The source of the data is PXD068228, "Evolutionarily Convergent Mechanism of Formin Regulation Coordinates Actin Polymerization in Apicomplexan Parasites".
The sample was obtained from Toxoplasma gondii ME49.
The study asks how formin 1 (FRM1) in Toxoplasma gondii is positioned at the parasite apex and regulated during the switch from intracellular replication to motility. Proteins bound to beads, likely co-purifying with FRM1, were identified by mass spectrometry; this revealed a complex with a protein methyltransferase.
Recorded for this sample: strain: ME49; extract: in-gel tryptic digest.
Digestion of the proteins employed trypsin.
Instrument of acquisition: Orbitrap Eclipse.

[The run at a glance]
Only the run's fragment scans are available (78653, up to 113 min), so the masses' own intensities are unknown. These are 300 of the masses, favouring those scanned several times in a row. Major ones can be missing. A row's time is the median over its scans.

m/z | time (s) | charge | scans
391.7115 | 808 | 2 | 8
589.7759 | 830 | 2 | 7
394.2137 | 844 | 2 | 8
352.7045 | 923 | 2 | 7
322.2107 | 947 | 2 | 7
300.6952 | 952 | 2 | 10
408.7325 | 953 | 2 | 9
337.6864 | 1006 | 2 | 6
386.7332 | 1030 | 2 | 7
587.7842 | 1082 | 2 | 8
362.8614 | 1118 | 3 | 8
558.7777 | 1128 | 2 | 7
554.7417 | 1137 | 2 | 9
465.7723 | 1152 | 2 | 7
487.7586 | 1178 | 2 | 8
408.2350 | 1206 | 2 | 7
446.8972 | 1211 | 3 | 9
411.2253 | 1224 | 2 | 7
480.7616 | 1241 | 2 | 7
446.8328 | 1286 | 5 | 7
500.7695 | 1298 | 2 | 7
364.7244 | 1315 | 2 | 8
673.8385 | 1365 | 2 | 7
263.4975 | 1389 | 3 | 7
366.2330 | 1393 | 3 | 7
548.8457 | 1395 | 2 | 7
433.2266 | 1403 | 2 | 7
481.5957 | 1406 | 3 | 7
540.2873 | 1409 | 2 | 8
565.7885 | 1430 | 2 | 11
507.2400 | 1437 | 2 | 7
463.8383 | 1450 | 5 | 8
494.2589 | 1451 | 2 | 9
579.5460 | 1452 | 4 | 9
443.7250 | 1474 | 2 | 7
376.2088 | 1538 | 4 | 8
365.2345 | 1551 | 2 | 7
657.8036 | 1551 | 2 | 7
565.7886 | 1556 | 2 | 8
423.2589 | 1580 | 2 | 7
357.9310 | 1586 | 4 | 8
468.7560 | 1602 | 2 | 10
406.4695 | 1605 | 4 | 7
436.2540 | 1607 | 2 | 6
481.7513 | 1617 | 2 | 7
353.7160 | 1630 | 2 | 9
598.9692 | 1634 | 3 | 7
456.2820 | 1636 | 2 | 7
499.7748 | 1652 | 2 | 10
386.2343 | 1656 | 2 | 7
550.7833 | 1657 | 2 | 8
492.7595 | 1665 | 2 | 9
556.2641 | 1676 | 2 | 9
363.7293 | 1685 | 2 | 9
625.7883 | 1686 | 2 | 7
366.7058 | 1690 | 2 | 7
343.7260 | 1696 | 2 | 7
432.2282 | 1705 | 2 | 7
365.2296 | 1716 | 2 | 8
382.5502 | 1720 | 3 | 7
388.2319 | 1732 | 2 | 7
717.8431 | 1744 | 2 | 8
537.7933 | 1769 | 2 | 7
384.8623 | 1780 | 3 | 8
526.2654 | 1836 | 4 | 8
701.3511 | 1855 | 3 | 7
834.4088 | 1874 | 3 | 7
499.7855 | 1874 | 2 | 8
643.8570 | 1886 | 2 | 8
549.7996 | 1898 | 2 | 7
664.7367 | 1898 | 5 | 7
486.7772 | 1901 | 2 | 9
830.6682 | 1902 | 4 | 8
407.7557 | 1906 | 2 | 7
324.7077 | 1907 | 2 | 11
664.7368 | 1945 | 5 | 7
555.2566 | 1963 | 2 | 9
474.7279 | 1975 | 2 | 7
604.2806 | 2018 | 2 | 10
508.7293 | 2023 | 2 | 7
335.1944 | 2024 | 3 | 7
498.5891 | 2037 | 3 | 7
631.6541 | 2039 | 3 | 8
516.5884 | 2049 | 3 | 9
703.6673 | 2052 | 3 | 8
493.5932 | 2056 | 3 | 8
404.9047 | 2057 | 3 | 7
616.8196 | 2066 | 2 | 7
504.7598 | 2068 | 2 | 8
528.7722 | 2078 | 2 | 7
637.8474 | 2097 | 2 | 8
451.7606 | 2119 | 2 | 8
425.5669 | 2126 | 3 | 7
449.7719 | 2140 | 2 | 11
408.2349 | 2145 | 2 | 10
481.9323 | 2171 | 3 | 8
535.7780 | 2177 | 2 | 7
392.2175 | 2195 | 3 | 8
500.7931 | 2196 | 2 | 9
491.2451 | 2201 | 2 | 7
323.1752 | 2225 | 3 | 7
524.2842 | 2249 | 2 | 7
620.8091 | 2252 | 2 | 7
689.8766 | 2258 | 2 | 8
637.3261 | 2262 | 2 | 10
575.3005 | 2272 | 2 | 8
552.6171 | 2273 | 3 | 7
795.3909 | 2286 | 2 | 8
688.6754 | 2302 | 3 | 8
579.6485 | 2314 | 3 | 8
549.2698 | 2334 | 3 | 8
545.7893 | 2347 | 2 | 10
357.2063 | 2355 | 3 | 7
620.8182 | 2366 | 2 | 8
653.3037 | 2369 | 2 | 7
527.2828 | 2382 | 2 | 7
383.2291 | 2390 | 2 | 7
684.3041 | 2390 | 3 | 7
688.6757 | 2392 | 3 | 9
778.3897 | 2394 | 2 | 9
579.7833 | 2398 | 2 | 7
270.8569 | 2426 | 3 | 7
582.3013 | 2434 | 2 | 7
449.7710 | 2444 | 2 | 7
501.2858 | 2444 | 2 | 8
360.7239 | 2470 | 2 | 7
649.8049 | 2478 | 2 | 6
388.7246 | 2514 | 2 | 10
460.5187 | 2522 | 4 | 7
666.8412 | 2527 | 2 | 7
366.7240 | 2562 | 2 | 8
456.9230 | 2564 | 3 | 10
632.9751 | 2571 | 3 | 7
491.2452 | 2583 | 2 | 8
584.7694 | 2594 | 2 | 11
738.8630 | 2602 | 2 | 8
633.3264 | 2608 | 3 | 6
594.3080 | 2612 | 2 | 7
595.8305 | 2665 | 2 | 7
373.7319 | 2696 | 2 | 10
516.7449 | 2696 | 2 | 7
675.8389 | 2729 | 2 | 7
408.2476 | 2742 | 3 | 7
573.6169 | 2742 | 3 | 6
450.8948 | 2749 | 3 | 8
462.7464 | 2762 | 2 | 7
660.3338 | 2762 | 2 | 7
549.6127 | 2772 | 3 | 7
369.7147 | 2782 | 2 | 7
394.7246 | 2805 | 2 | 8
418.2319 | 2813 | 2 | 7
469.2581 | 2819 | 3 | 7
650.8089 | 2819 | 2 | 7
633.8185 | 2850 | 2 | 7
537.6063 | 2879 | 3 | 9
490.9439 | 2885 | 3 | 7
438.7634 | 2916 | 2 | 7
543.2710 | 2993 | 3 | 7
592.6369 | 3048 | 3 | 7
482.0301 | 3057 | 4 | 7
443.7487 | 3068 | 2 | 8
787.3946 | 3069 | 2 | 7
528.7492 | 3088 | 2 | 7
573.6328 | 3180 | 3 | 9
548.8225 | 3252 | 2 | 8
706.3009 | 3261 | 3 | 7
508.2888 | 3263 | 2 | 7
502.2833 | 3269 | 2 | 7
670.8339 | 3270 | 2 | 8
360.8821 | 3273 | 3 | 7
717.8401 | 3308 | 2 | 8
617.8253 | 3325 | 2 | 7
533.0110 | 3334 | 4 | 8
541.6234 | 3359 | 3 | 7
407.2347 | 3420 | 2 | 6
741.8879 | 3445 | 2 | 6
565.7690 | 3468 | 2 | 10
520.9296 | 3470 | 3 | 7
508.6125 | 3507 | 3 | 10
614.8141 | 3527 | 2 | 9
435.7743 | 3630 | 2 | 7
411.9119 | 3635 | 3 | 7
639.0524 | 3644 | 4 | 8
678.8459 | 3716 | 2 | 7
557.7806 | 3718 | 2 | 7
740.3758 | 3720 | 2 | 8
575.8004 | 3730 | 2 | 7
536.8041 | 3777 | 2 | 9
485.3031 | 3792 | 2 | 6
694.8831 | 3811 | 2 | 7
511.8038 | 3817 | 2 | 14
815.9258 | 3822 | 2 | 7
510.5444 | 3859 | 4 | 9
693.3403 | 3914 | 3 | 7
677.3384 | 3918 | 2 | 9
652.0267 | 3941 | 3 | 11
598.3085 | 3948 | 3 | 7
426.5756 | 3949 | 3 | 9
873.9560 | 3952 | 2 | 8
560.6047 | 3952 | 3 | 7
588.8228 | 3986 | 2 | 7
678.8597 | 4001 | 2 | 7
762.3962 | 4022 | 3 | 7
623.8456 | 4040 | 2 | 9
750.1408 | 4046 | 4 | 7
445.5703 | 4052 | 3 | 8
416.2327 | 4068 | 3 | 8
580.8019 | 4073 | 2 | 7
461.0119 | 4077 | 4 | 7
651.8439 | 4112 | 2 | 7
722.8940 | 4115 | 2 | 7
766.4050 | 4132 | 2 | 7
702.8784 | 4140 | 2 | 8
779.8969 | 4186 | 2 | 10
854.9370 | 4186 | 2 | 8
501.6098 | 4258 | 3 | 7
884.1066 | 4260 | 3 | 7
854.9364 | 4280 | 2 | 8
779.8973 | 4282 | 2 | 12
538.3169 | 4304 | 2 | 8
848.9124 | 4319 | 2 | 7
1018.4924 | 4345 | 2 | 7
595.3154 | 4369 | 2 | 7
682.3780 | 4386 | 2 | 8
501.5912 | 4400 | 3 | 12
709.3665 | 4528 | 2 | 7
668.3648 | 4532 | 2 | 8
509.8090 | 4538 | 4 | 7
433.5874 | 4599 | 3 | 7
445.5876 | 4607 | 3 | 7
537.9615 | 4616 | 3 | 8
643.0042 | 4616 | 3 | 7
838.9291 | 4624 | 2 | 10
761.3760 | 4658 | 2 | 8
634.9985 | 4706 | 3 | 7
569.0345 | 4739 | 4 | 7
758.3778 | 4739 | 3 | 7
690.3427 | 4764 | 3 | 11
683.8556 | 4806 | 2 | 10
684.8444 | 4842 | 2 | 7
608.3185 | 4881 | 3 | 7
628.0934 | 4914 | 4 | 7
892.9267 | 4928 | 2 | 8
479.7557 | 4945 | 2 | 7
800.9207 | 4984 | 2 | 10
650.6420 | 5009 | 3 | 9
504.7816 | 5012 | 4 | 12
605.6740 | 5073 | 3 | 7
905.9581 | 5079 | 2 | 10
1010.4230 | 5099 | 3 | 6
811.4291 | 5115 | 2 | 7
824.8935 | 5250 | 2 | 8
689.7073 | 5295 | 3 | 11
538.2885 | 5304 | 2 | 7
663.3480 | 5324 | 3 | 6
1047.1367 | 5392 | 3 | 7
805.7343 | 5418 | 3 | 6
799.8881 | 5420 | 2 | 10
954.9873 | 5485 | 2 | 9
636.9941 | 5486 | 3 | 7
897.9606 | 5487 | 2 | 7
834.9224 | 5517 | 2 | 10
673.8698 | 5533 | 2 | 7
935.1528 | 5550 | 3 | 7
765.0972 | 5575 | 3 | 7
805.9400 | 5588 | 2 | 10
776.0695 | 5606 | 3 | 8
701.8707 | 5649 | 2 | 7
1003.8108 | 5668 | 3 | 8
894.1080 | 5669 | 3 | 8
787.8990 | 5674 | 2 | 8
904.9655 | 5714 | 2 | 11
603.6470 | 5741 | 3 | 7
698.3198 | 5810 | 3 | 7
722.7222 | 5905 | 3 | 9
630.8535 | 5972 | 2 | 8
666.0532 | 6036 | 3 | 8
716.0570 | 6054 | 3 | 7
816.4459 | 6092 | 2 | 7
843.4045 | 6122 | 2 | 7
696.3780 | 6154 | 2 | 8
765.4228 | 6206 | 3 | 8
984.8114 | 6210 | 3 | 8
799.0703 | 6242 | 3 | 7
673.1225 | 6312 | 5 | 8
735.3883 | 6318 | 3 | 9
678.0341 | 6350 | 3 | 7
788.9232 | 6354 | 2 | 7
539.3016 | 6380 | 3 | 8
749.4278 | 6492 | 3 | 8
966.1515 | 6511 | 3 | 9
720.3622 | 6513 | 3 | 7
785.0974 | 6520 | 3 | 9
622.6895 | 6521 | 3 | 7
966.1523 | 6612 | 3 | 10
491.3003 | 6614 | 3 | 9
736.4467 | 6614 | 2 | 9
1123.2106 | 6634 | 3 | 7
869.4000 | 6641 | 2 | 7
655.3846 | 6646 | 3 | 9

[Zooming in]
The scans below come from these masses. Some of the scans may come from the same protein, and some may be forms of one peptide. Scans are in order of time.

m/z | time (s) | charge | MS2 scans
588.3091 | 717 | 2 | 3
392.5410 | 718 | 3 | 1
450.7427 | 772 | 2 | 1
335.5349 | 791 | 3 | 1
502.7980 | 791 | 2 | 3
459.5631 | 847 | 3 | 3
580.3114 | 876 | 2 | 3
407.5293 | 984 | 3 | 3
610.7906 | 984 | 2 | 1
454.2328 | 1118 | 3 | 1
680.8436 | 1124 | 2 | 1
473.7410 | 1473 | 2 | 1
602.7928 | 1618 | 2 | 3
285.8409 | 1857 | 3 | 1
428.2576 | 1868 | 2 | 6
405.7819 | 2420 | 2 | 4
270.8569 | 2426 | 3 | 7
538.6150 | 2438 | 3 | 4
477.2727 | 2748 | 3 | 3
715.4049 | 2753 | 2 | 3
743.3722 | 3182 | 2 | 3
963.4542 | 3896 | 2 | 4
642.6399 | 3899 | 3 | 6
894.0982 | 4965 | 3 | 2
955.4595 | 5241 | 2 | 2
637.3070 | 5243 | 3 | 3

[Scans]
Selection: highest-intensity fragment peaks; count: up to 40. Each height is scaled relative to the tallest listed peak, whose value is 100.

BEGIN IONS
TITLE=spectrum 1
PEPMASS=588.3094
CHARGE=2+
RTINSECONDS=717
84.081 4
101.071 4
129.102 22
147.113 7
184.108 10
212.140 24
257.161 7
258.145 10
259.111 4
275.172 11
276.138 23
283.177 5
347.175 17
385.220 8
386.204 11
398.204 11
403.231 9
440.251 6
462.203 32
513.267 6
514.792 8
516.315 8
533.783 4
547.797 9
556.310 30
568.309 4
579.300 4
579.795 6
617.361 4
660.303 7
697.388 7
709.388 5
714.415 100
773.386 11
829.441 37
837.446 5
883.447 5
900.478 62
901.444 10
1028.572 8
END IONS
Best hit: M[Oxidation]KADPTLQQK [confident, 99%]
Peak annotations: 84.08 (imm(K-NH3)), 101.07 (imm(Q)), 129.10 (y(1)-H2O), 147.11 (y(1)), 212.14 (b(2)-CH4SO), 257.16 (y(2)-H2O), 258.15 (y(2)-NH3), 259.11 (b(2)-NH3), 275.17 (y(2)), 276.14 (b(2)), 283.18 (b(3)-CH4SO), 347.18 (b(3)), 385.22 (y(3)-H2O), 386.20 (y(3)-NH3), 398.20 (b(4)-CH4SO), 403.23 (y(3)), 440.25 (internal PTLQ), 462.20 (b(4)), 514.79 (y(9) 2+), 516.32 (y(4)), 556.31 (parent-CH4SO 2+), 568.31 (internal PTLQQ), 579.30 (parent-H2O 2+), 579.80 (parent-NH3 2+), 617.36 (y(5)), 660.30 (b(6)), 697.39 (y(6)-NH3), 709.39 (b(7)-CH4SO), 714.42 (y(6)), 773.39 (b(7)), 829.44 (y(7)), 837.45 (b(8)-CH4SO), 900.48 (y(8)), 901.44 (b(8)), 1028.57 (y(9))

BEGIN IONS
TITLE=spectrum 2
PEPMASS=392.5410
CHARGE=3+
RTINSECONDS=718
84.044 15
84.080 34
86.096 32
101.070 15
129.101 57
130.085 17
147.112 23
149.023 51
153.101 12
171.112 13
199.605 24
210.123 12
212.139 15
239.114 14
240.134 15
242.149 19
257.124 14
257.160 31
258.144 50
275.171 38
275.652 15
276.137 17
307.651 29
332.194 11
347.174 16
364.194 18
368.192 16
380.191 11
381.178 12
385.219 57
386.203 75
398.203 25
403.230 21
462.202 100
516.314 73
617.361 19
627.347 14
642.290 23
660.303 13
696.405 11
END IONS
The same neutral mass as scan 1, in a different charge state and at about the same time. Shared peaks include that scan's b(3), b(4), b(6), y(1), y(2), y(3), y(4) and y(5).
Best hit: M[Oxidation]KADPTLQQK [confident, 99%]
Peak annotations: 84.04 (imm(Q-NH3)), 84.08 (imm(K-NH3)), 86.10 (imm(L/I)), 101.07 (imm(Q)), 129.10 (y(1)-H2O), 130.09 (y(1)-NH3), 147.11 (y(1)), 212.14 (b(2)-CH4SO), 242.15 (internal LQ), 257.12 (internal QQ), 257.16 (y(2)-H2O), 258.14 (y(2)-NH3), 275.17 (y(2)), 276.14 (b(2)), 347.17 (b(3)), 385.22 (y(3)-H2O), 386.20 (y(3)-NH3), 398.20 (b(4)-CH4SO), 403.23 (y(3)), 462.20 (b(4)), 516.31 (y(4)), 617.36 (y(5)), 642.29 (b(6)-H2O), 660.30 (b(6)), 696.41 (y(6)-H2O)

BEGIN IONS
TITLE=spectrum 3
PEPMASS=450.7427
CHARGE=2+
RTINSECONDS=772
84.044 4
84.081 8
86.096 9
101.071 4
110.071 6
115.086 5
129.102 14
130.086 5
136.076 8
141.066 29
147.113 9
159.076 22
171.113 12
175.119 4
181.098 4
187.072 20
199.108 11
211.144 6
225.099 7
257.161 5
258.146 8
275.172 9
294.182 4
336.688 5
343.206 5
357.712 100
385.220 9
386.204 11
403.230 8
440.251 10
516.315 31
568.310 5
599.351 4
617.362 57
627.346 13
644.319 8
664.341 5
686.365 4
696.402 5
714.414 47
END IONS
Against scan 2, this peptide measures about 275.13 Da lighter. The peaks in common include scan 2's y(1), y(2), y(3), y(4) and y(5). Shifted by that mass: that scan's b(4) to 187.07 (b(2) here).
Best hit: ADPTLQQK [confident, 99%]
Peak annotations: 84.04 (imm(Q-NH3)), 84.08 (imm(K-NH3)), 86.10 (imm(L/I)), 101.07 (imm(Q)), 129.10 (y(1)-H2O), 130.09 (y(1)-NH3), 147.11 (y(1)), 159.08 (a(2)), 171.11 (internal PT-CO), 181.10 (internal PT-H2O), 187.07 (b(2)), 199.11 (internal PT), 257.16 (y(2)-H2O), 258.15 (y(2)-NH3), 275.17 (y(2)), 357.71 (y(6) 2+), 385.22 (y(3)-H2O), 386.20 (y(3)-NH3), 403.23 (y(3)), 440.25 (internal PTLQ), 516.32 (y(4)), 568.31 (internal PTLQQ), 599.35 (y(5)-H2O), 617.36 (y(5)), 696.40 (y(6)-H2O), 714.41 (y(6))

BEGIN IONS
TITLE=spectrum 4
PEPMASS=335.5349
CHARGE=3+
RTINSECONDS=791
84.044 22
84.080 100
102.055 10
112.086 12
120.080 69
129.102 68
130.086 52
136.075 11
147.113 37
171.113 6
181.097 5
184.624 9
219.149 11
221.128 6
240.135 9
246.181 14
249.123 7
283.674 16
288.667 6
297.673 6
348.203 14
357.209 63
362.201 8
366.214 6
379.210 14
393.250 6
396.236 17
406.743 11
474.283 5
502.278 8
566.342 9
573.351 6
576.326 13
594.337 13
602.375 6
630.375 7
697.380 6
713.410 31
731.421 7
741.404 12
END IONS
Best hit: EKRPTFVK [probable, 90%]
Peak annotations: 84.04 (imm(E-H2O)), 84.08 (imm(K-NH3)), 102.06 (a(1)), 112.09 (imm(R-NH3)), 120.08 (imm(F)), 129.10 (y(1)-H2O), 130.09 (y(1)-NH3), 147.11 (y(1)), 240.14 (b(2)-H2O), 246.18 (y(2)), 297.67 (b(5)-H2O 2+), 393.25 (y(3)), 396.24 (b(3)-H2O), 502.28 (internal RPTF), 573.35 (y(5)-H2O), 594.34 (b(5)-H2O), 741.40 (b(6)-H2O)

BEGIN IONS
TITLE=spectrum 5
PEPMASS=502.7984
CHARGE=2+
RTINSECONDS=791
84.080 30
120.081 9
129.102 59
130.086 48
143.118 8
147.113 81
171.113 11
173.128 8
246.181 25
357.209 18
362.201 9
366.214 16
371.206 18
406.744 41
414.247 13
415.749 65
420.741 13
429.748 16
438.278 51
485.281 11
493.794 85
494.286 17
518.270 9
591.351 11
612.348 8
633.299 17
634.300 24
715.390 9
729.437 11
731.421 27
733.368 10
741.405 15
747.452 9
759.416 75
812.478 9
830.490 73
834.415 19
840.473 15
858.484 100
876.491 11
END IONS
Best hit: EKRPTFVK [confident, 99%]
Peak annotations: 84.08 (imm(K-NH3)), 120.08 (imm(F)), 129.10 (y(1)-H2O), 130.09 (y(1)-NH3), 147.11 (y(1)), 246.18 (y(2)), 371.21 (b(6)-H2O 2+), 414.25 (b(3)), 420.74 (b(7)-H2O 2+), 429.75 (b(7) 2+), 438.28 (y(7) 2+), 493.79 (parent-H2O 2+), 494.29 (parent-NH3 2+), 591.35 (y(5)), 612.35 (b(5)), 729.44 (y(6)-H2O), 731.42 (a(6)), 741.41 (b(6)-H2O), 747.45 (y(6)), 759.42 (b(6)), 830.49 (a(7)), 840.47 (b(7)-H2O), 858.48 (b(7))

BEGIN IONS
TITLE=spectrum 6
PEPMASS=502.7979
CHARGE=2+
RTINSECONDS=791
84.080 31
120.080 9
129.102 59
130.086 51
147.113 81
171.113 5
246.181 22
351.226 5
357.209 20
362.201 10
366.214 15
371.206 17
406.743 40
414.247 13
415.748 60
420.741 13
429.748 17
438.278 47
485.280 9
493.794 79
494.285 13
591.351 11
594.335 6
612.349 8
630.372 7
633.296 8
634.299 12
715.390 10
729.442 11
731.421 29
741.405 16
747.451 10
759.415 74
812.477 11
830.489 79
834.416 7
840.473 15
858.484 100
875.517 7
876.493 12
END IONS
Same precursor as scan 5 and at about the same time. Shared peaks include scan 5's b(6), b(7), b(7) 2+, y(1), y(2), y(5), y(6) and y(7) 2+.
Best hit: EKRPTFVK [confident, 99%]
Peak annotations: 84.08 (imm(K-NH3)), 120.08 (imm(F)), 129.10 (y(1)-H2O), 130.09 (y(1)-NH3), 147.11 (y(1)), 246.18 (y(2)), 371.21 (b(6)-H2O 2+), 414.25 (b(3)), 420.74 (b(7)-H2O 2+), 429.75 (b(7) 2+), 438.28 (y(7) 2+), 493.79 (parent-H2O 2+), 494.29 (parent-NH3 2+), 591.35 (y(5)), 594.34 (b(5)-H2O), 612.35 (b(5)), 729.44 (y(6)-H2O), 731.42 (a(6)), 741.41 (b(6)-H2O), 747.45 (y(6)), 759.42 (b(6)), 830.49 (a(7)), 840.47 (b(7)-H2O), 858.48 (b(7))

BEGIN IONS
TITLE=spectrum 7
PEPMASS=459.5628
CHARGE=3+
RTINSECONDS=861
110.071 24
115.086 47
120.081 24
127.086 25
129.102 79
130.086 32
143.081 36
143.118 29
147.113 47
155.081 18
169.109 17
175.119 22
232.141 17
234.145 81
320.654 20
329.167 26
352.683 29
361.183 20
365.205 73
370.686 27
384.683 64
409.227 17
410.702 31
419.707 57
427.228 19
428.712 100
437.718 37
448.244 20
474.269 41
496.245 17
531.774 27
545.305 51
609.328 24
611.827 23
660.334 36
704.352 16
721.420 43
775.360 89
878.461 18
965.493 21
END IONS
Best hit: RAHM[Oxidation]QQLFDSK [confident, 99%]
Peak annotations: 110.07 (imm(H)), 120.08 (imm(F)), 129.10 (y(1)-H2O), 130.09 (y(1)-NH3), 147.11 (y(1)), 234.15 (y(2)), 320.65 (b(5) 2+), 365.21 (b(3)), 384.68 (b(6) 2+), 448.24 (b(4)-CH4SO), 496.25 (y(4)), 609.33 (y(5))
Apparently also in the isolation window: AADDAIEGR, charge 2, m/z 459.22; its peaks: 143.08 (b(2)), 175.12 (y(1)), 232.14 (y(2)), 361.18 (y(3)), 474.27 (y(4)), 545.31 (y(5)), 660.33 (y(6)), 775.36 (y(7))

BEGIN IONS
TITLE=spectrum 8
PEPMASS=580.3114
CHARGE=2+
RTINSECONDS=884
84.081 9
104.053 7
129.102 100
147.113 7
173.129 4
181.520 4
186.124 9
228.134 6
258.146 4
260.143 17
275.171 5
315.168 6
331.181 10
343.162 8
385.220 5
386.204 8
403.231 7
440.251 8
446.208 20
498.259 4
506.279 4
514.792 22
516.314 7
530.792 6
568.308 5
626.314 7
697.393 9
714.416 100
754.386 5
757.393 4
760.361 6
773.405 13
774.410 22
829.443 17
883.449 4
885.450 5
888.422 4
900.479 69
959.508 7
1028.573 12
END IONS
Against scan 2, the neutral mass is about 15.99 Da lighter. Shared peaks include scan 2's y(1), y(2), y(3) and y(4). Shifted by that mass: scan 2's b(2) to 260.14, b(3) to 331.18, b(4) to 446.21.
Best hit: MKADPTLQQK [confident, 99%]
Peak annotations: 84.08 (imm(K-NH3)), 104.05 (imm(M)), 129.10 (y(1)-H2O), 147.11 (y(1)), 258.15 (y(2)-NH3), 260.14 (b(2)), 275.17 (y(2)), 315.17 (internal KAD), 331.18 (b(3)), 385.22 (y(3)-H2O), 386.20 (y(3)-NH3), 403.23 (y(3)), 440.25 (internal PTLQ), 446.21 (b(4)), 506.28 (y(9)-NH3 2+), 514.79 (y(9) 2+), 516.31 (y(4)), 568.31 (internal PTLQQ), 697.39 (y(6)-NH3), 714.42 (y(6)), 757.39 (b(7)), 829.44 (y(7)), 883.45 (y(8)-NH3), 885.45 (b(8)), 900.48 (y(8)), 1028.57 (y(9))

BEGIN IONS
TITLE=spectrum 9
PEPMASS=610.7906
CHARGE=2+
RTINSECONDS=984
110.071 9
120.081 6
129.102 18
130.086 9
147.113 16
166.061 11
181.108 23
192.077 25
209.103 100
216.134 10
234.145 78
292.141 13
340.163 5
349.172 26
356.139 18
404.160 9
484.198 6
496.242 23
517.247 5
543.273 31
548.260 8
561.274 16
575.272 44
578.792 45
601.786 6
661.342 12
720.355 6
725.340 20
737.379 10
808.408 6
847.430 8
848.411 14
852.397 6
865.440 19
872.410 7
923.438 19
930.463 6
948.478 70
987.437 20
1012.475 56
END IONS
Compared with scan 7, the neutral mass is about 156.10 Da lighter. Recurring here: scan 7's y(1), y(2) and y(4). Moved by the same mass: scan 7's b(3) to 209.10 (b(2) here).
Best hit: AHM[Oxidation]QQLFDSK [confident, 99%]
Peak annotations: 110.07 (imm(H)), 120.08 (imm(F)), 129.10 (y(1)-H2O), 130.09 (y(1)-NH3), 147.11 (y(1)), 181.11 (a(2)), 209.10 (b(2)), 216.13 (y(2)-H2O), 234.15 (y(2)), 292.14 (b(3)-CH4SO), 349.17 (y(3)), 356.14 (b(3)), 404.16 (internal M[Oxidation]QQ), 484.20 (b(4)), 496.24 (y(4)), 517.25 (internal M[Oxidation]QQL), 543.27 (y(9)-CH4SO 2+), 548.26 (b(5)-CH4SO), 575.27 (y(9) 2+), 578.79 (parent-CH4SO 2+), 601.79 (parent-H2O 2+), 661.34 (b(6)-CH4SO), 720.36 (y(6)-NH3), 725.34 (b(6)), 737.38 (y(6)), 808.41 (b(7)-CH4SO), 847.43 (y(7)-H2O), 848.41 (y(7)-NH3), 865.44 (y(7)), 872.41 (b(7)), 923.44 (b(8)-CH4SO), 948.48 (y(8)-CH4SO), 987.44 (b(8)), 1012.48 (y(8))

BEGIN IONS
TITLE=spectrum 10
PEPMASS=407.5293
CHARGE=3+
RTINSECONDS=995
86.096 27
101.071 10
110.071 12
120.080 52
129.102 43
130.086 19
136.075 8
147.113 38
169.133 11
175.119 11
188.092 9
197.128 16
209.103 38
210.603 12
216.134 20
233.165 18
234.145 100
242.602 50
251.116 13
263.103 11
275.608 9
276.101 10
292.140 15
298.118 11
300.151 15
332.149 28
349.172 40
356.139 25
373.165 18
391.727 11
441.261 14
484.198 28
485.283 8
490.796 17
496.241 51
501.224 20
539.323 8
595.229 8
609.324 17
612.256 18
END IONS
The same neutral mass as scan 9, at another charge and at about the same time. Shared peaks include scan 9's b(2), b(3), b(4), y(1), y(2), y(3) and y(4).
Best hit: AHM[Oxidation]QQLFDSK [confident, 99%]
Peak annotations: 86.10 (imm(L/I)), 101.07 (imm(Q)), 110.07 (imm(H)), 120.08 (imm(F)), 129.10 (y(1)-H2O), 130.09 (y(1)-NH3), 147.11 (y(1)), 209.10 (b(2)), 216.13 (y(2)-H2O), 234.15 (y(2)), 242.60 (b(4) 2+), 263.10 (internal FD), 276.10 (internal M[Oxidation]Q), 292.14 (b(3)-CH4SO), 298.12 (b(5)-NH3 2+), 349.17 (y(3)), 356.14 (b(3)), 484.20 (b(4)), 496.24 (y(4)), 595.23 (b(5)-NH3), 609.32 (y(5)), 612.26 (b(5))

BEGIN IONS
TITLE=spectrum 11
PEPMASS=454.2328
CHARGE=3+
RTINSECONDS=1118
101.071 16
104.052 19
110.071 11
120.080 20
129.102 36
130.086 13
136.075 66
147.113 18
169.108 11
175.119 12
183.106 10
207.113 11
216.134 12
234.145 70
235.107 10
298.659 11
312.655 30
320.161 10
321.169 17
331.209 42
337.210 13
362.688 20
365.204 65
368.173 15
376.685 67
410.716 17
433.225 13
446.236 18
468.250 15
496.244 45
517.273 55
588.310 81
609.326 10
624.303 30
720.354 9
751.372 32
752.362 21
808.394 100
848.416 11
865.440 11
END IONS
Against scan 7, this peptide measures about 15.99 Da lighter. The peaks in common include scan 7's b(3), y(1), y(2) and y(5). Moved by the same mass, divided by the ion's charge: scan 7's b(5) 2+ to 312.66, b(6) 2+ to 376.69.
Best hit: RAHMQQLFDSK [confident, 99%]
Peak annotations: 101.07 (imm(Q)), 104.05 (imm(M)), 110.07 (imm(H)), 120.08 (imm(F)), 129.10 (y(1)-H2O), 130.09 (y(1)-NH3), 147.11 (y(1)), 183.11 (b(3) 2+), 216.13 (y(2)-H2O), 234.15 (y(2)), 312.66 (b(5) 2+), 337.21 (a(3)), 365.20 (b(3)), 368.17 (b(6)-NH3 2+), 376.69 (b(6) 2+), 433.23 (b(7) 2+), 468.25 (a(4)), 496.24 (b(4)), 609.33 (y(5)), 624.30 (b(5)), 720.35 (y(6)-NH3), 752.36 (b(6)), 848.42 (b(7)-NH3), 865.44 (b(7))
Apparently also in the isolation window: VGYAADGVR, charge 2, m/z 454.23; its peaks: 175.12 (y(1)), 320.16 (b(3)), 331.21 (y(3)), 446.24 (y(4)), 517.27 (y(5)), 588.31 (y(6)), 751.37 (y(7)), 808.39 (y(8))

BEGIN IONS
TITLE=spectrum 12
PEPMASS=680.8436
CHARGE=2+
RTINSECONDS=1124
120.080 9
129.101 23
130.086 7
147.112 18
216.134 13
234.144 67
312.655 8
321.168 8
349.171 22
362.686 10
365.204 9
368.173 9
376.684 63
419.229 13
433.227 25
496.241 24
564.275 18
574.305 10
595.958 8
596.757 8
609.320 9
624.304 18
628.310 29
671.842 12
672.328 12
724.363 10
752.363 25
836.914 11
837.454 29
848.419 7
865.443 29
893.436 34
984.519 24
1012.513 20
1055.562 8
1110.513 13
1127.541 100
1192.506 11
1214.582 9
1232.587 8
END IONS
Same neutral mass as scan 11, at another charge and at about the same time. The peaks in common include that scan's b(5) 2+, b(6), b(6) 2+, b(7), b(7) 2+, y(1), y(2) and y(5).
Best hit: RAHMQQLFDSK [confident, 99%]
Peak annotations: 120.08 (imm(F)), 129.10 (y(1)-H2O), 130.09 (y(1)-NH3), 147.11 (y(1)), 216.13 (y(2)-H2O), 234.14 (y(2)), 312.66 (b(5) 2+), 349.17 (y(3)), 365.20 (b(3)), 368.17 (b(6)-NH3 2+), 376.68 (b(6) 2+), 433.23 (b(7) 2+), 496.24 (b(4)), 564.28 (b(9) 2+), 609.32 (y(5)), 624.30 (b(5)), 671.84 (parent-H2O 2+), 672.33 (parent-NH3 2+), 724.36 (a(6)), 752.36 (b(6)), 837.45 (a(7)), 848.42 (b(7)-NH3), 865.44 (b(7)), 984.52 (a(8)), 1012.51 (b(8)), 1110.51 (b(9)-NH3), 1127.54 (b(9)), 1214.58 (b(10))

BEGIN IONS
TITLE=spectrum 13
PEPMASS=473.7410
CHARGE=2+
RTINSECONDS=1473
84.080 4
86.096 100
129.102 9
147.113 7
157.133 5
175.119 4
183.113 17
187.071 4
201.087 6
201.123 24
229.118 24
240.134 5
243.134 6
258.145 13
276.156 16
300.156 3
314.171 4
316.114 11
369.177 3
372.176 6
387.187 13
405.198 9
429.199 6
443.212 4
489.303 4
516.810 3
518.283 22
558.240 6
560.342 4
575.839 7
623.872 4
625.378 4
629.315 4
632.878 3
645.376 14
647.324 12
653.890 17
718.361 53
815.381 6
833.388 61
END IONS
Best hit: LDAELEEK [confident, 99%]
Peak annotations: 84.08 (imm(K-NH3)), 86.10 (imm(L/I)), 129.10 (y(1)-H2O), 147.11 (y(1)), 187.07 (internal DA), 201.09 (internal AE), 201.12 (a(2)), 229.12 (b(2)), 243.13 (internal EL), 258.15 (y(2)-H2O), 276.16 (y(2)), 300.16 (b(3)), 314.17 (internal AEL), 316.11 (internal DAE), 372.18 (internal ELE), 387.19 (y(3)-H2O), 405.20 (y(3)), 429.20 (b(4)), 443.21 (internal AELE), 518.28 (y(4)), 629.32 (y(5)-H2O), 647.32 (y(5)), 718.36 (y(6)), 815.38 (y(7)-H2O), 833.39 (y(7))

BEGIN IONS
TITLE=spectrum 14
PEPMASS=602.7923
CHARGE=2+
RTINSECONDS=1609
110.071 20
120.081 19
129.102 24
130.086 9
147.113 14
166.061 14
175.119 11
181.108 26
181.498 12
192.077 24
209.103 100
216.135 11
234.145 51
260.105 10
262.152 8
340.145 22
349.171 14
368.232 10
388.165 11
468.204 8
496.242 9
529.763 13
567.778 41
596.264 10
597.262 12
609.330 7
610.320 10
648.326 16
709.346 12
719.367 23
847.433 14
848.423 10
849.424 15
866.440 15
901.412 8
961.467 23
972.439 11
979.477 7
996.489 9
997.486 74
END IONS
Against scan 10, this peptide measures about 16.00 Da lighter. Shared peaks include that scan's b(2), y(1), y(2), y(3), y(4) and y(5). Shifted by that mass: that scan's b(3) to 340.15, b(4) to 468.20, b(5) to 596.26.
Best hit: AHMQQLFDSK [confident, 99%]
Peak annotations: 110.07 (imm(H)), 120.08 (imm(F)), 129.10 (y(1)-H2O), 130.09 (y(1)-NH3), 147.11 (y(1)), 181.11 (a(2)), 209.10 (b(2)), 216.14 (y(2)-H2O), 234.15 (y(2)), 260.11 (internal MQ), 340.15 (b(3)), 349.17 (y(3)), 388.17 (internal MQQ), 468.20 (b(4)), 496.24 (y(4)), 596.26 (b(5)), 609.33 (y(5)), 709.35 (b(6)), 719.37 (y(6)-H2O), 847.43 (y(7)-H2O), 848.42 (y(7)-NH3), 996.49 (y(8))

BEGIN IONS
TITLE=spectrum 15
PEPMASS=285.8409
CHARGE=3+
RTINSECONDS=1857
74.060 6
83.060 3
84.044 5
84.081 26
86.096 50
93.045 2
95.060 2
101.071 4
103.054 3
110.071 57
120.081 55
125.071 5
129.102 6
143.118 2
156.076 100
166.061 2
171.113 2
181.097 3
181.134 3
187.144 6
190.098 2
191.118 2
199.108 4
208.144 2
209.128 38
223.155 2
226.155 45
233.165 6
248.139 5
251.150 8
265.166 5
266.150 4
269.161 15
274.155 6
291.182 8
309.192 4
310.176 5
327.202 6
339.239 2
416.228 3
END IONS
Best hit: KPTLFLH [confident, 99%]
Peak annotations: 74.06 (imm(T)), 84.08 (imm(K-NH3)), 86.10 (imm(L/I)), 110.07 (imm(H)), 120.08 (imm(F)), 156.08 (y(1)), 171.11 (internal PT-CO), 181.10 (internal PT-H2O), 199.11 (internal PT), 208.14 (b(2)-H2O), 209.13 (b(2)-NH3), 226.16 (b(2)), 251.15 (y(2)-H2O), 269.16 (y(2)), 309.19 (b(3)-H2O), 310.18 (b(3)-NH3), 327.20 (b(3)), 416.23 (y(3))

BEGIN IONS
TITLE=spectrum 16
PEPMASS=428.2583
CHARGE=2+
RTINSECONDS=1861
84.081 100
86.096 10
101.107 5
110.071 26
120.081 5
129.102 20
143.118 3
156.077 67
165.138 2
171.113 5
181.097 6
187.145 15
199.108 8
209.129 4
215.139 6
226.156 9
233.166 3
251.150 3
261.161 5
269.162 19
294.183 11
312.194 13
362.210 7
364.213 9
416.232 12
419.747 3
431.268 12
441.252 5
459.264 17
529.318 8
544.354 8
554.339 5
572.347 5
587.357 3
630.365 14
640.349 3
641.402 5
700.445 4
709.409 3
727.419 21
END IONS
The same neutral mass as scan 15, at another charge and at about the same time. The peaks in common include scan 15's b(2), y(1), y(2) and y(3).
Best hit: KPTLFLH [confident, 99%]
Peak annotations: 84.08 (imm(K-NH3)), 86.10 (imm(L/I)), 101.11 (a(1)), 110.07 (imm(H)), 120.08 (imm(F)), 156.08 (y(1)), 171.11 (internal PT-CO), 181.10 (internal PT-H2O), 187.15 (internal TL-CO), 199.11 (internal PT), 209.13 (b(2)-NH3), 215.14 (internal TL), 226.16 (b(2)), 233.17 (internal LF-CO), 251.15 (y(2)-H2O), 261.16 (internal LF), 269.16 (y(2)), 294.18 (b(5) 2+), 312.19 (internal PTL), 362.21 (internal TLF), 364.21 (y(6) 2+), 416.23 (y(3)), 419.75 (parent-NH3 2+), 459.26 (internal PTLF), 529.32 (y(4)), 572.35 (internal PTLFL), 587.36 (b(5)), 630.37 (y(5)), 700.45 (b(6)), 709.41 (y(6)-H2O), 727.42 (y(6))

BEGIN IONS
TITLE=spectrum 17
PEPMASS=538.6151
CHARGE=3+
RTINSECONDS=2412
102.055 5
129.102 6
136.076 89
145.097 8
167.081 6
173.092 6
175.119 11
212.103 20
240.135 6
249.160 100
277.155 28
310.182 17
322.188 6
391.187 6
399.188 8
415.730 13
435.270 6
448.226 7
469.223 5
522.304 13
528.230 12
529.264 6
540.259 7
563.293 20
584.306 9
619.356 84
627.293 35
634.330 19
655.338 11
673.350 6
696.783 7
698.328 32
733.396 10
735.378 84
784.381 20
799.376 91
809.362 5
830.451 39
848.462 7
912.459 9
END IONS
Best hit: KQPTEAEPNPSLFR [confident, 99%]
Peak annotations: 102.06 (imm(E)), 175.12 (y(1)), 240.14 (b(2)-NH3), 310.18 (y(5) 2+), 322.19 (y(2)), 399.19 (internal PTEA), 415.73 (y(7) 2+), 435.27 (y(3)), 522.30 (y(4)), 528.23 (internal PTEAE), 584.31 (b(5)), 619.36 (y(5)), 655.34 (b(6)), 733.40 (y(6)), 784.38 (b(7)), 830.45 (y(7))
Apparently also in the isolation window: YLTASAM[Oxidation]FR, charge 2, m/z 538.27; its peaks: 277.16 (b(2)), 469.22 (y(3)), 540.26 (y(4)), 627.29 (y(5)), 698.33 (y(6)), 799.38 (y(7)), 912.46 (y(8))

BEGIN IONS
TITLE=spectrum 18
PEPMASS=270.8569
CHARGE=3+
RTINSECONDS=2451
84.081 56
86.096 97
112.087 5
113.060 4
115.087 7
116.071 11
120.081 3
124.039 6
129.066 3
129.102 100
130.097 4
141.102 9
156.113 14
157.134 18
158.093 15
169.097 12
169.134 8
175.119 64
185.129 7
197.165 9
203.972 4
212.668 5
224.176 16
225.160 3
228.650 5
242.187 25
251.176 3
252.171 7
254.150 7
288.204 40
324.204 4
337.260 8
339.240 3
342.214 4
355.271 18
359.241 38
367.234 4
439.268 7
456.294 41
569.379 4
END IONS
Best hit: LKLPAIR [probable, 95%]
Peak annotations: 84.08 (imm(K-NH3)), 86.10 (imm(L/I)), 112.09 (imm(R-NH3)), 141.10 (internal PA-CO), 157.13 (internal AI-CO), 158.09 (y(1)-NH3), 169.10 (internal PA), 169.13 (b(3)-H2O 2+), 175.12 (y(1)), 185.13 (internal AI), 224.18 (b(2)-H2O), 225.16 (b(2)-NH3), 228.65 (y(4) 2+), 242.19 (b(2)), 288.20 (y(2)), 337.26 (b(3)-H2O), 339.24 (internal KLP), 342.21 (y(3)-NH3), 355.27 (b(3)), 359.24 (y(3)), 439.27 (y(4)-NH3), 456.29 (y(4)), 569.38 (y(5))

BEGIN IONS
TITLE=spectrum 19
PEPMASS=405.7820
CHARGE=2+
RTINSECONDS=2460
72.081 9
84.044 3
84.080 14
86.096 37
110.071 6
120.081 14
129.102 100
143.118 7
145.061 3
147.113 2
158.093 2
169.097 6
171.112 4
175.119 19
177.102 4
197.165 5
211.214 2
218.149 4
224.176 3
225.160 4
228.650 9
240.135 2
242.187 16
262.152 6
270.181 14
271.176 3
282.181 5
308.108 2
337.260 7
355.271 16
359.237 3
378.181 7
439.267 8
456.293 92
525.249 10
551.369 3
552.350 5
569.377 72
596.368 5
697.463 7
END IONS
Same neutral mass as scan 18, at another charge and at about the same time. Shared peaks include scan 18's b(2), b(3), y(1), y(3), y(4), y(4) 2+ and y(5).
Best hit: LKLPAIR [confident, 99%]
Peak annotations: 84.08 (imm(K-NH3)), 86.10 (imm(L/I)), 158.09 (y(1)-NH3), 169.10 (internal PA), 175.12 (y(1)), 218.15 (b(4)-NH3 2+), 224.18 (b(2)-H2O), 225.16 (b(2)-NH3), 228.65 (y(4) 2+), 242.19 (b(2)), 271.18 (y(2)-NH3), 282.18 (internal LPA), 337.26 (b(3)-H2O), 355.27 (b(3)), 359.24 (y(3)), 439.27 (y(4)-NH3), 456.29 (y(4)), 552.35 (y(5)-NH3), 569.38 (y(5))

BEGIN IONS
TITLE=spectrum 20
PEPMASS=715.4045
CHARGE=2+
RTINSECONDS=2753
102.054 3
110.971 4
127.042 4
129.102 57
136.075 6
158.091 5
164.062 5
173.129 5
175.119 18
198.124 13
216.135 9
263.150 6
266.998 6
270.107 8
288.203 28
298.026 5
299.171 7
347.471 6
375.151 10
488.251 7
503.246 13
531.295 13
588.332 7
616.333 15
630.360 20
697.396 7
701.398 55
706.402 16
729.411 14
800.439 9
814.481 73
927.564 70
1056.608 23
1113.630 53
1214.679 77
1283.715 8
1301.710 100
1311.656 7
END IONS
Best hit: KSTGEILAVNEIR [confident, 99%]
Peak annotations: 102.05 (imm(E)), 158.09 (y(1)-NH3), 175.12 (y(1)), 198.12 (b(2)-H2O), 216.14 (b(2)), 288.20 (y(2)), 299.17 (b(3)-H2O), 375.15 (internal STGE), 503.25 (b(5)), 531.30 (y(4)), 616.33 (b(6)), 630.36 (y(5)), 701.40 (y(6)), 706.40 (parent-H2O 2+), 729.41 (b(7)), 814.48 (y(7)), 927.56 (y(8)), 1056.61 (y(9)), 1113.63 (y(10)), 1214.68 (y(11)), 1301.71 (y(12))

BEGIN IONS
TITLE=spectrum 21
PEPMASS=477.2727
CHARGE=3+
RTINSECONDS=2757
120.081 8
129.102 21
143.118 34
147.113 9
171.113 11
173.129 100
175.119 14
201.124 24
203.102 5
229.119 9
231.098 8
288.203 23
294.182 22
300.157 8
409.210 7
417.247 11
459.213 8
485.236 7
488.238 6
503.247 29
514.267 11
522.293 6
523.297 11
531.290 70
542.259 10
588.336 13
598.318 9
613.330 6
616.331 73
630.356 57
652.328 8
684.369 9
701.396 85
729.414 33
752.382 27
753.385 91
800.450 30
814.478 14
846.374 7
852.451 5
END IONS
The same neutral mass as scan 20, at another charge and at about the same time. The peaks in common include that scan's b(6), b(7), y(1), y(2), y(4), y(5), y(6) and y(7).
Best hit: KSTGEILAVNEIR [confident, 99%]
Peak annotations: 143.12 (internal AV-CO), 171.11 (internal AV), 175.12 (y(1)), 288.20 (y(2)), 300.16 (b(3)-NH3), 417.25 (y(3)), 485.24 (b(5)-H2O), 503.25 (b(5)), 514.27 (y(4)-NH3), 531.29 (y(4)), 588.34 (a(6)), 598.32 (b(6)-H2O), 613.33 (y(5)-NH3), 616.33 (b(6)), 630.36 (y(5)), 684.37 (y(6)-NH3), 701.40 (y(6)), 729.41 (b(7)), 800.45 (b(8)), 814.48 (y(7))

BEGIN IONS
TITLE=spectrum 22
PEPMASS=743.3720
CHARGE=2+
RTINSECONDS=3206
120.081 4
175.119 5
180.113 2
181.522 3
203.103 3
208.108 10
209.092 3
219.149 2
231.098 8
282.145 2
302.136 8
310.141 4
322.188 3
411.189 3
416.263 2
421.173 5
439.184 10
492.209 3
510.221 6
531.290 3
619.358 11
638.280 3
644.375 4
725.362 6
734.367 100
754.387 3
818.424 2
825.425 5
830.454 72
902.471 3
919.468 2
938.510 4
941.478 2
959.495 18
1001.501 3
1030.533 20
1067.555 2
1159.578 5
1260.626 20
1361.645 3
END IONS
Relative to scan 17, the neutral mass is about 128.09 Da lighter. The peaks in common include scan 17's y(1), y(2), y(5) and y(7).
Best hit: QPTEAEPNPSLFR [confident, 99%]
Peak annotations: 120.08 (imm(F)), 175.12 (y(1)), 203.10 (internal TE-CO), 208.11 (b(2)-H2O), 209.09 (b(2)-NH3), 231.10 (internal TE), 302.14 (internal TEA), 310.14 (b(3)-NH3), 322.19 (y(2)), 439.18 (b(4)-NH3), 510.22 (b(5)-NH3), 619.36 (y(5)), 638.28 (b(6)-H2O), 734.37 (parent-H2O 2+), 830.45 (y(7)), 941.48 (y(8)-H2O), 959.50 (y(8)), 1030.53 (y(9)), 1159.58 (y(10)), 1260.63 (y(11))
Apparently also in the isolation window: RLPASNDALETSANSTSQLRP, charge 3, m/z 743.38; its peaks: 754.39 (b(7)), 825.43 (b(8)), 902.47 (y(8)), 938.51 (b(9)), 1067.56 (b(10))

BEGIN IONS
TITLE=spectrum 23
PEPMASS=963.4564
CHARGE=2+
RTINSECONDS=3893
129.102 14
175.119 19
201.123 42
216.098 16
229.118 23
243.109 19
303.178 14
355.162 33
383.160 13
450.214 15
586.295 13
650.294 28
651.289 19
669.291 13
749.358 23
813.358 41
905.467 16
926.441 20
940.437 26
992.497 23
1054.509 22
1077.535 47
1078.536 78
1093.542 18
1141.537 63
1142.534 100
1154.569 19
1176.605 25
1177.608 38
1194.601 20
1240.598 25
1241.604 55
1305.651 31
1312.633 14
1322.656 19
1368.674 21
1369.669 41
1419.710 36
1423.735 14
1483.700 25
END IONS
Best hit: DISQNGAVSQLYAEM[Oxidation]AGR [confident, 99%]
Peak annotations: 175.12 (y(1)), 201.12 (a(2)), 229.12 (b(2)), 243.11 (internal NGA), 303.18 (y(3)), 450.21 (y(4)), 586.30 (y(6)-CH4SO), 650.29 (y(6)), 669.29 (b(7)-NH3), 749.36 (y(7)-CH4SO), 813.36 (y(7)), 926.44 (y(8)), 1054.51 (y(9)), 1077.54 (y(10)-CH4SO), 1141.54 (y(10)), 1176.61 (y(11)-CH4SO), 1240.60 (y(11)), 1368.67 (y(13))

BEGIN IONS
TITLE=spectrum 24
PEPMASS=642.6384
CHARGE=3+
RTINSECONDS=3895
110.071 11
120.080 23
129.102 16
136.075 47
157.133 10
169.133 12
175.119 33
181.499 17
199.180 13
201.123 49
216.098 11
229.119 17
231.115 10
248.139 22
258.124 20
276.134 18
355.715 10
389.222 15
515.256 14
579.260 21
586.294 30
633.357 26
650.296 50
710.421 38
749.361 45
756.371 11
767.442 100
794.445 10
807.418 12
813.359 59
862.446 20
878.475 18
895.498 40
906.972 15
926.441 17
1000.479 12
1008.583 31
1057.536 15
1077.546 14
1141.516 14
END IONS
Same neutral mass as scan 23, in a different charge state and at about the same time. Shared peaks include that scan's b(2), y(1), y(6), y(7), y(8) and y(10).
Best hit: DISQNGAVSQLYAEM[Oxidation]AGR [probable, 90%]
Peak annotations: 136.08 (imm(Y)), 175.12 (y(1)), 201.12 (a(2)), 229.12 (b(2)), 515.26 (y(5)-CH4SO), 579.26 (y(5)), 586.29 (y(6)-CH4SO), 650.30 (y(6)), 749.36 (y(7)-CH4SO), 813.36 (y(7)), 862.45 (y(8)-CH4SO), 926.44 (y(8)), 1000.48 (b(10)), 1141.52 (y(10))

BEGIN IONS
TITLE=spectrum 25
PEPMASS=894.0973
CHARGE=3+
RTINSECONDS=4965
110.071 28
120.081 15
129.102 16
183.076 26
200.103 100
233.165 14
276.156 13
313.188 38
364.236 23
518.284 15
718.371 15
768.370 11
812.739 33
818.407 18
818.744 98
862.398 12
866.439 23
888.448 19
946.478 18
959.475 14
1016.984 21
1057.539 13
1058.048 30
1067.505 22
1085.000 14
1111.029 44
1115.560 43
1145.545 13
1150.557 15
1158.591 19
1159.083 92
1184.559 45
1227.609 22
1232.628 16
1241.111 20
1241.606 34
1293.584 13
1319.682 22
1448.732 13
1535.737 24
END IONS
Compared with scan 13, this peptide measures about 1733.80 Da heavier. Shared peaks include scan 13's y(2), y(4) and y(6).
Best hit: AQLFSTDEGPVSESASKLDAELEEK [confident, 99%]
Peak annotations: 120.08 (imm(F)), 129.10 (y(1)-H2O), 183.08 (b(2)-NH3), 200.10 (b(2)), 276.16 (y(2)), 313.19 (b(3)), 518.28 (y(4)), 718.37 (y(6)), 768.37 (y(14) 2+), 866.44 (y(16) 2+), 946.48 (y(8)), 959.48 (y(18) 2+), 1016.98 (y(19) 2+), 1057.54 (y(9)-NH3), 1067.51 (y(20) 2+), 1111.03 (y(21) 2+), 1145.55 (b(11)), 1184.56 (y(22) 2+), 1232.63 (y(11)), 1241.11 (y(23) 2+), 1241.61 (y(23) 2+ iso1), 1319.68 (y(12)), 1448.73 (y(13)), 1535.74 (y(14))

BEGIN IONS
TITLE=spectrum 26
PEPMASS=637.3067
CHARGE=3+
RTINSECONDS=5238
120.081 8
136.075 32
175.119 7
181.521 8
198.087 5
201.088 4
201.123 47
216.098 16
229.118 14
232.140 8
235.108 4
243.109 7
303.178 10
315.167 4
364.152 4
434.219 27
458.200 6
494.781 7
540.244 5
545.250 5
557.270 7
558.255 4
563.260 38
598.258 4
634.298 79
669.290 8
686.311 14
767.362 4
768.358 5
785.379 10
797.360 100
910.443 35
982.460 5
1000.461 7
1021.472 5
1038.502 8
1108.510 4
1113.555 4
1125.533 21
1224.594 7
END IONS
Relative to scan 24, the neutral mass is about 16.00 Da lighter. The peaks in common include that scan's b(2), b(10) and y(1). Moved by the same mass: that scan's y(5) to 563.26, y(6) to 634.30, y(7) to 797.36, y(8) to 910.44, y(10) to 1125.53.
Best hit: DISQNGAVSQLYAEMAGR [confident, 99%]
Peak annotations: 136.08 (imm(Y)), 175.12 (y(1)), 198.09 (internal SQ-H2O), 201.09 (internal AE), 201.12 (a(2)), 216.10 (internal SQ), 229.12 (b(2)), 232.14 (y(2)), 235.11 (internal YA), 243.11 (internal QN), 303.18 (y(3)), 315.17 (internal VSQ), 364.15 (internal YAE), 434.22 (y(4)), 540.24 (b(5)-H2O), 545.25 (y(5)-H2O), 558.26 (b(5)), 563.26 (y(5)), 634.30 (y(6)), 669.29 (b(7)-NH3), 686.31 (b(7)), 767.36 (b(8)-H2O), 768.36 (b(8)-NH3), 785.38 (b(8)), 797.36 (y(7)), 910.44 (y(8)), 982.46 (b(10)-H2O), 1000.46 (b(10)), 1021.47 (y(9)-NH3), 1038.50 (y(9)), 1108.51 (y(10)-NH3), 1113.56 (b(11)), 1125.53 (y(10)), 1224.59 (y(11))

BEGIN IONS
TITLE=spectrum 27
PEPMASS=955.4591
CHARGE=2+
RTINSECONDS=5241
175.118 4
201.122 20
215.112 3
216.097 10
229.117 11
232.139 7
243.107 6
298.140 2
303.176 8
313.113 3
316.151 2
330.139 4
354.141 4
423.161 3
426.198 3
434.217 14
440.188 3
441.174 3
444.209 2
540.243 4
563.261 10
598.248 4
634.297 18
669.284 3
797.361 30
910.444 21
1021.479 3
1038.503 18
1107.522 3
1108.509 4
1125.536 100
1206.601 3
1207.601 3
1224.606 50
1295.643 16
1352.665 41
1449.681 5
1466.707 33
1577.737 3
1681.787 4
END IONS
The same neutral mass as scan 26, at another charge and at about the same time. Shared peaks include scan 26's y(4), y(5), y(6), y(7), y(8), y(9), y(10) and y(11).
Best hit: DISQNGAVSQLYAEMAGR [confident, 99%]
Peak annotations: 175.12 (y(1)), 201.12 (a(2)), 215.11 (y(2)-NH3), 216.10 (internal SQ), 229.12 (b(2)), 232.14 (y(2)), 243.11 (internal QN), 298.14 (b(3)-H2O), 303.18 (y(3)), 316.15 (b(3)), 330.14 (internal SQN), 426.20 (b(4)-H2O), 434.22 (y(4)), 444.21 (b(4)), 540.24 (b(5)-H2O), 563.26 (y(5)), 598.25 (b(6)-NH3), 634.30 (y(6)), 669.28 (b(7)-NH3), 797.36 (y(7)), 910.44 (y(8)), 1021.48 (y(9)-NH3), 1038.50 (y(9)), 1107.52 (y(10)-H2O), 1108.51 (y(10)-NH3), 1125.54 (y(10)), 1206.60 (y(11)-H2O), 1207.60 (y(11)-H2O iso1), 1224.61 (y(11)), 1295.64 (y(12)), 1352.67 (y(13)), 1449.68 (y(14)-NH3), 1466.71 (y(14)), 1577.74 (y(15)-NH3), 1681.79 (y(16))

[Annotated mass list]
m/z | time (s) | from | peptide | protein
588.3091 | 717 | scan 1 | M[Oxidation]KADPTLQQK | RPL18A
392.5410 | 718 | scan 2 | M[Oxidation]KADPTLQQK | RPL18A
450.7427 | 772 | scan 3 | ADPTLQQK | RPL18A
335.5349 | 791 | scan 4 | EKRPTFVK | RPL18A
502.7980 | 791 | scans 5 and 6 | EKRPTFVK | RPL18A
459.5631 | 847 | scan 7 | RAHM[Oxidation]QQLFDSK | RPL18A
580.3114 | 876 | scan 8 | MKADPTLQQK | RPL18A
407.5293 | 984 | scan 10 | AHM[Oxidation]QQLFDSK | RPL18A
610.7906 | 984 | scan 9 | AHM[Oxidation]QQLFDSK | RPL18A
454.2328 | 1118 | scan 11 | RAHMQQLFDSK | RPL18A
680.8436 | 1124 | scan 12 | RAHMQQLFDSK | RPL18A
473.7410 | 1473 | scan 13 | LDAELEEK | ROP12
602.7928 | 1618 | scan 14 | AHMQQLFDSK | RPL18A
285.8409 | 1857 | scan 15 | KPTLFLH | RPL18A
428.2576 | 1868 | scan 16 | KPTLFLH | RPL18A
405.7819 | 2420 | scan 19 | LKLPAIR | RPL18A
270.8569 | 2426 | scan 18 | LKLPAIR | RPL18A
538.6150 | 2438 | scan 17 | KQPTEAEPNPSLFR | RPL18A
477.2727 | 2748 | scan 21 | KSTGEILAVNEIR | RPL18A
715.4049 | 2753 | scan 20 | KSTGEILAVNEIR | RPL18A
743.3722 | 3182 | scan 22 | QPTEAEPNPSLFR | RPL18A
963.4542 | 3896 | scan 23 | DISQNGAVSQLYAEM[Oxidation]AGR | RPL18A
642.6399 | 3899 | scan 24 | DISQNGAVSQLYAEM[Oxidation]AGR | RPL18A
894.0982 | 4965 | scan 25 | AQLFSTDEGPVSESASKLDAELEEK | ROP12
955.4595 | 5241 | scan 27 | DISQNGAVSQLYAEMAGR | RPL18A
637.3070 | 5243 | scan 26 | DISQNGAVSQLYAEMAGR | RPL18A

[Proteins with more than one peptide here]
- Scans 1, 2, 3, 4, 5, 6, 7, 8, 9, 10, 11, 12, 14, 15, 16, 17, 18, 19, 20, 21, 22, 23, 24, 26 and 27: 11 peptides of 60S ribosomal protein L18a (RPL18A, A0A125YSP5). These scans cover residues 1-10, 20-33, 60-80, 103-120, 143-160 and 177-183 of its 183 residues.
- Scans 13 and 25: 2 peptides of Rhoptry protein ROP12 (ROP12, A0A125YHX4). These scans cover residues 35-59 of its 236 residues.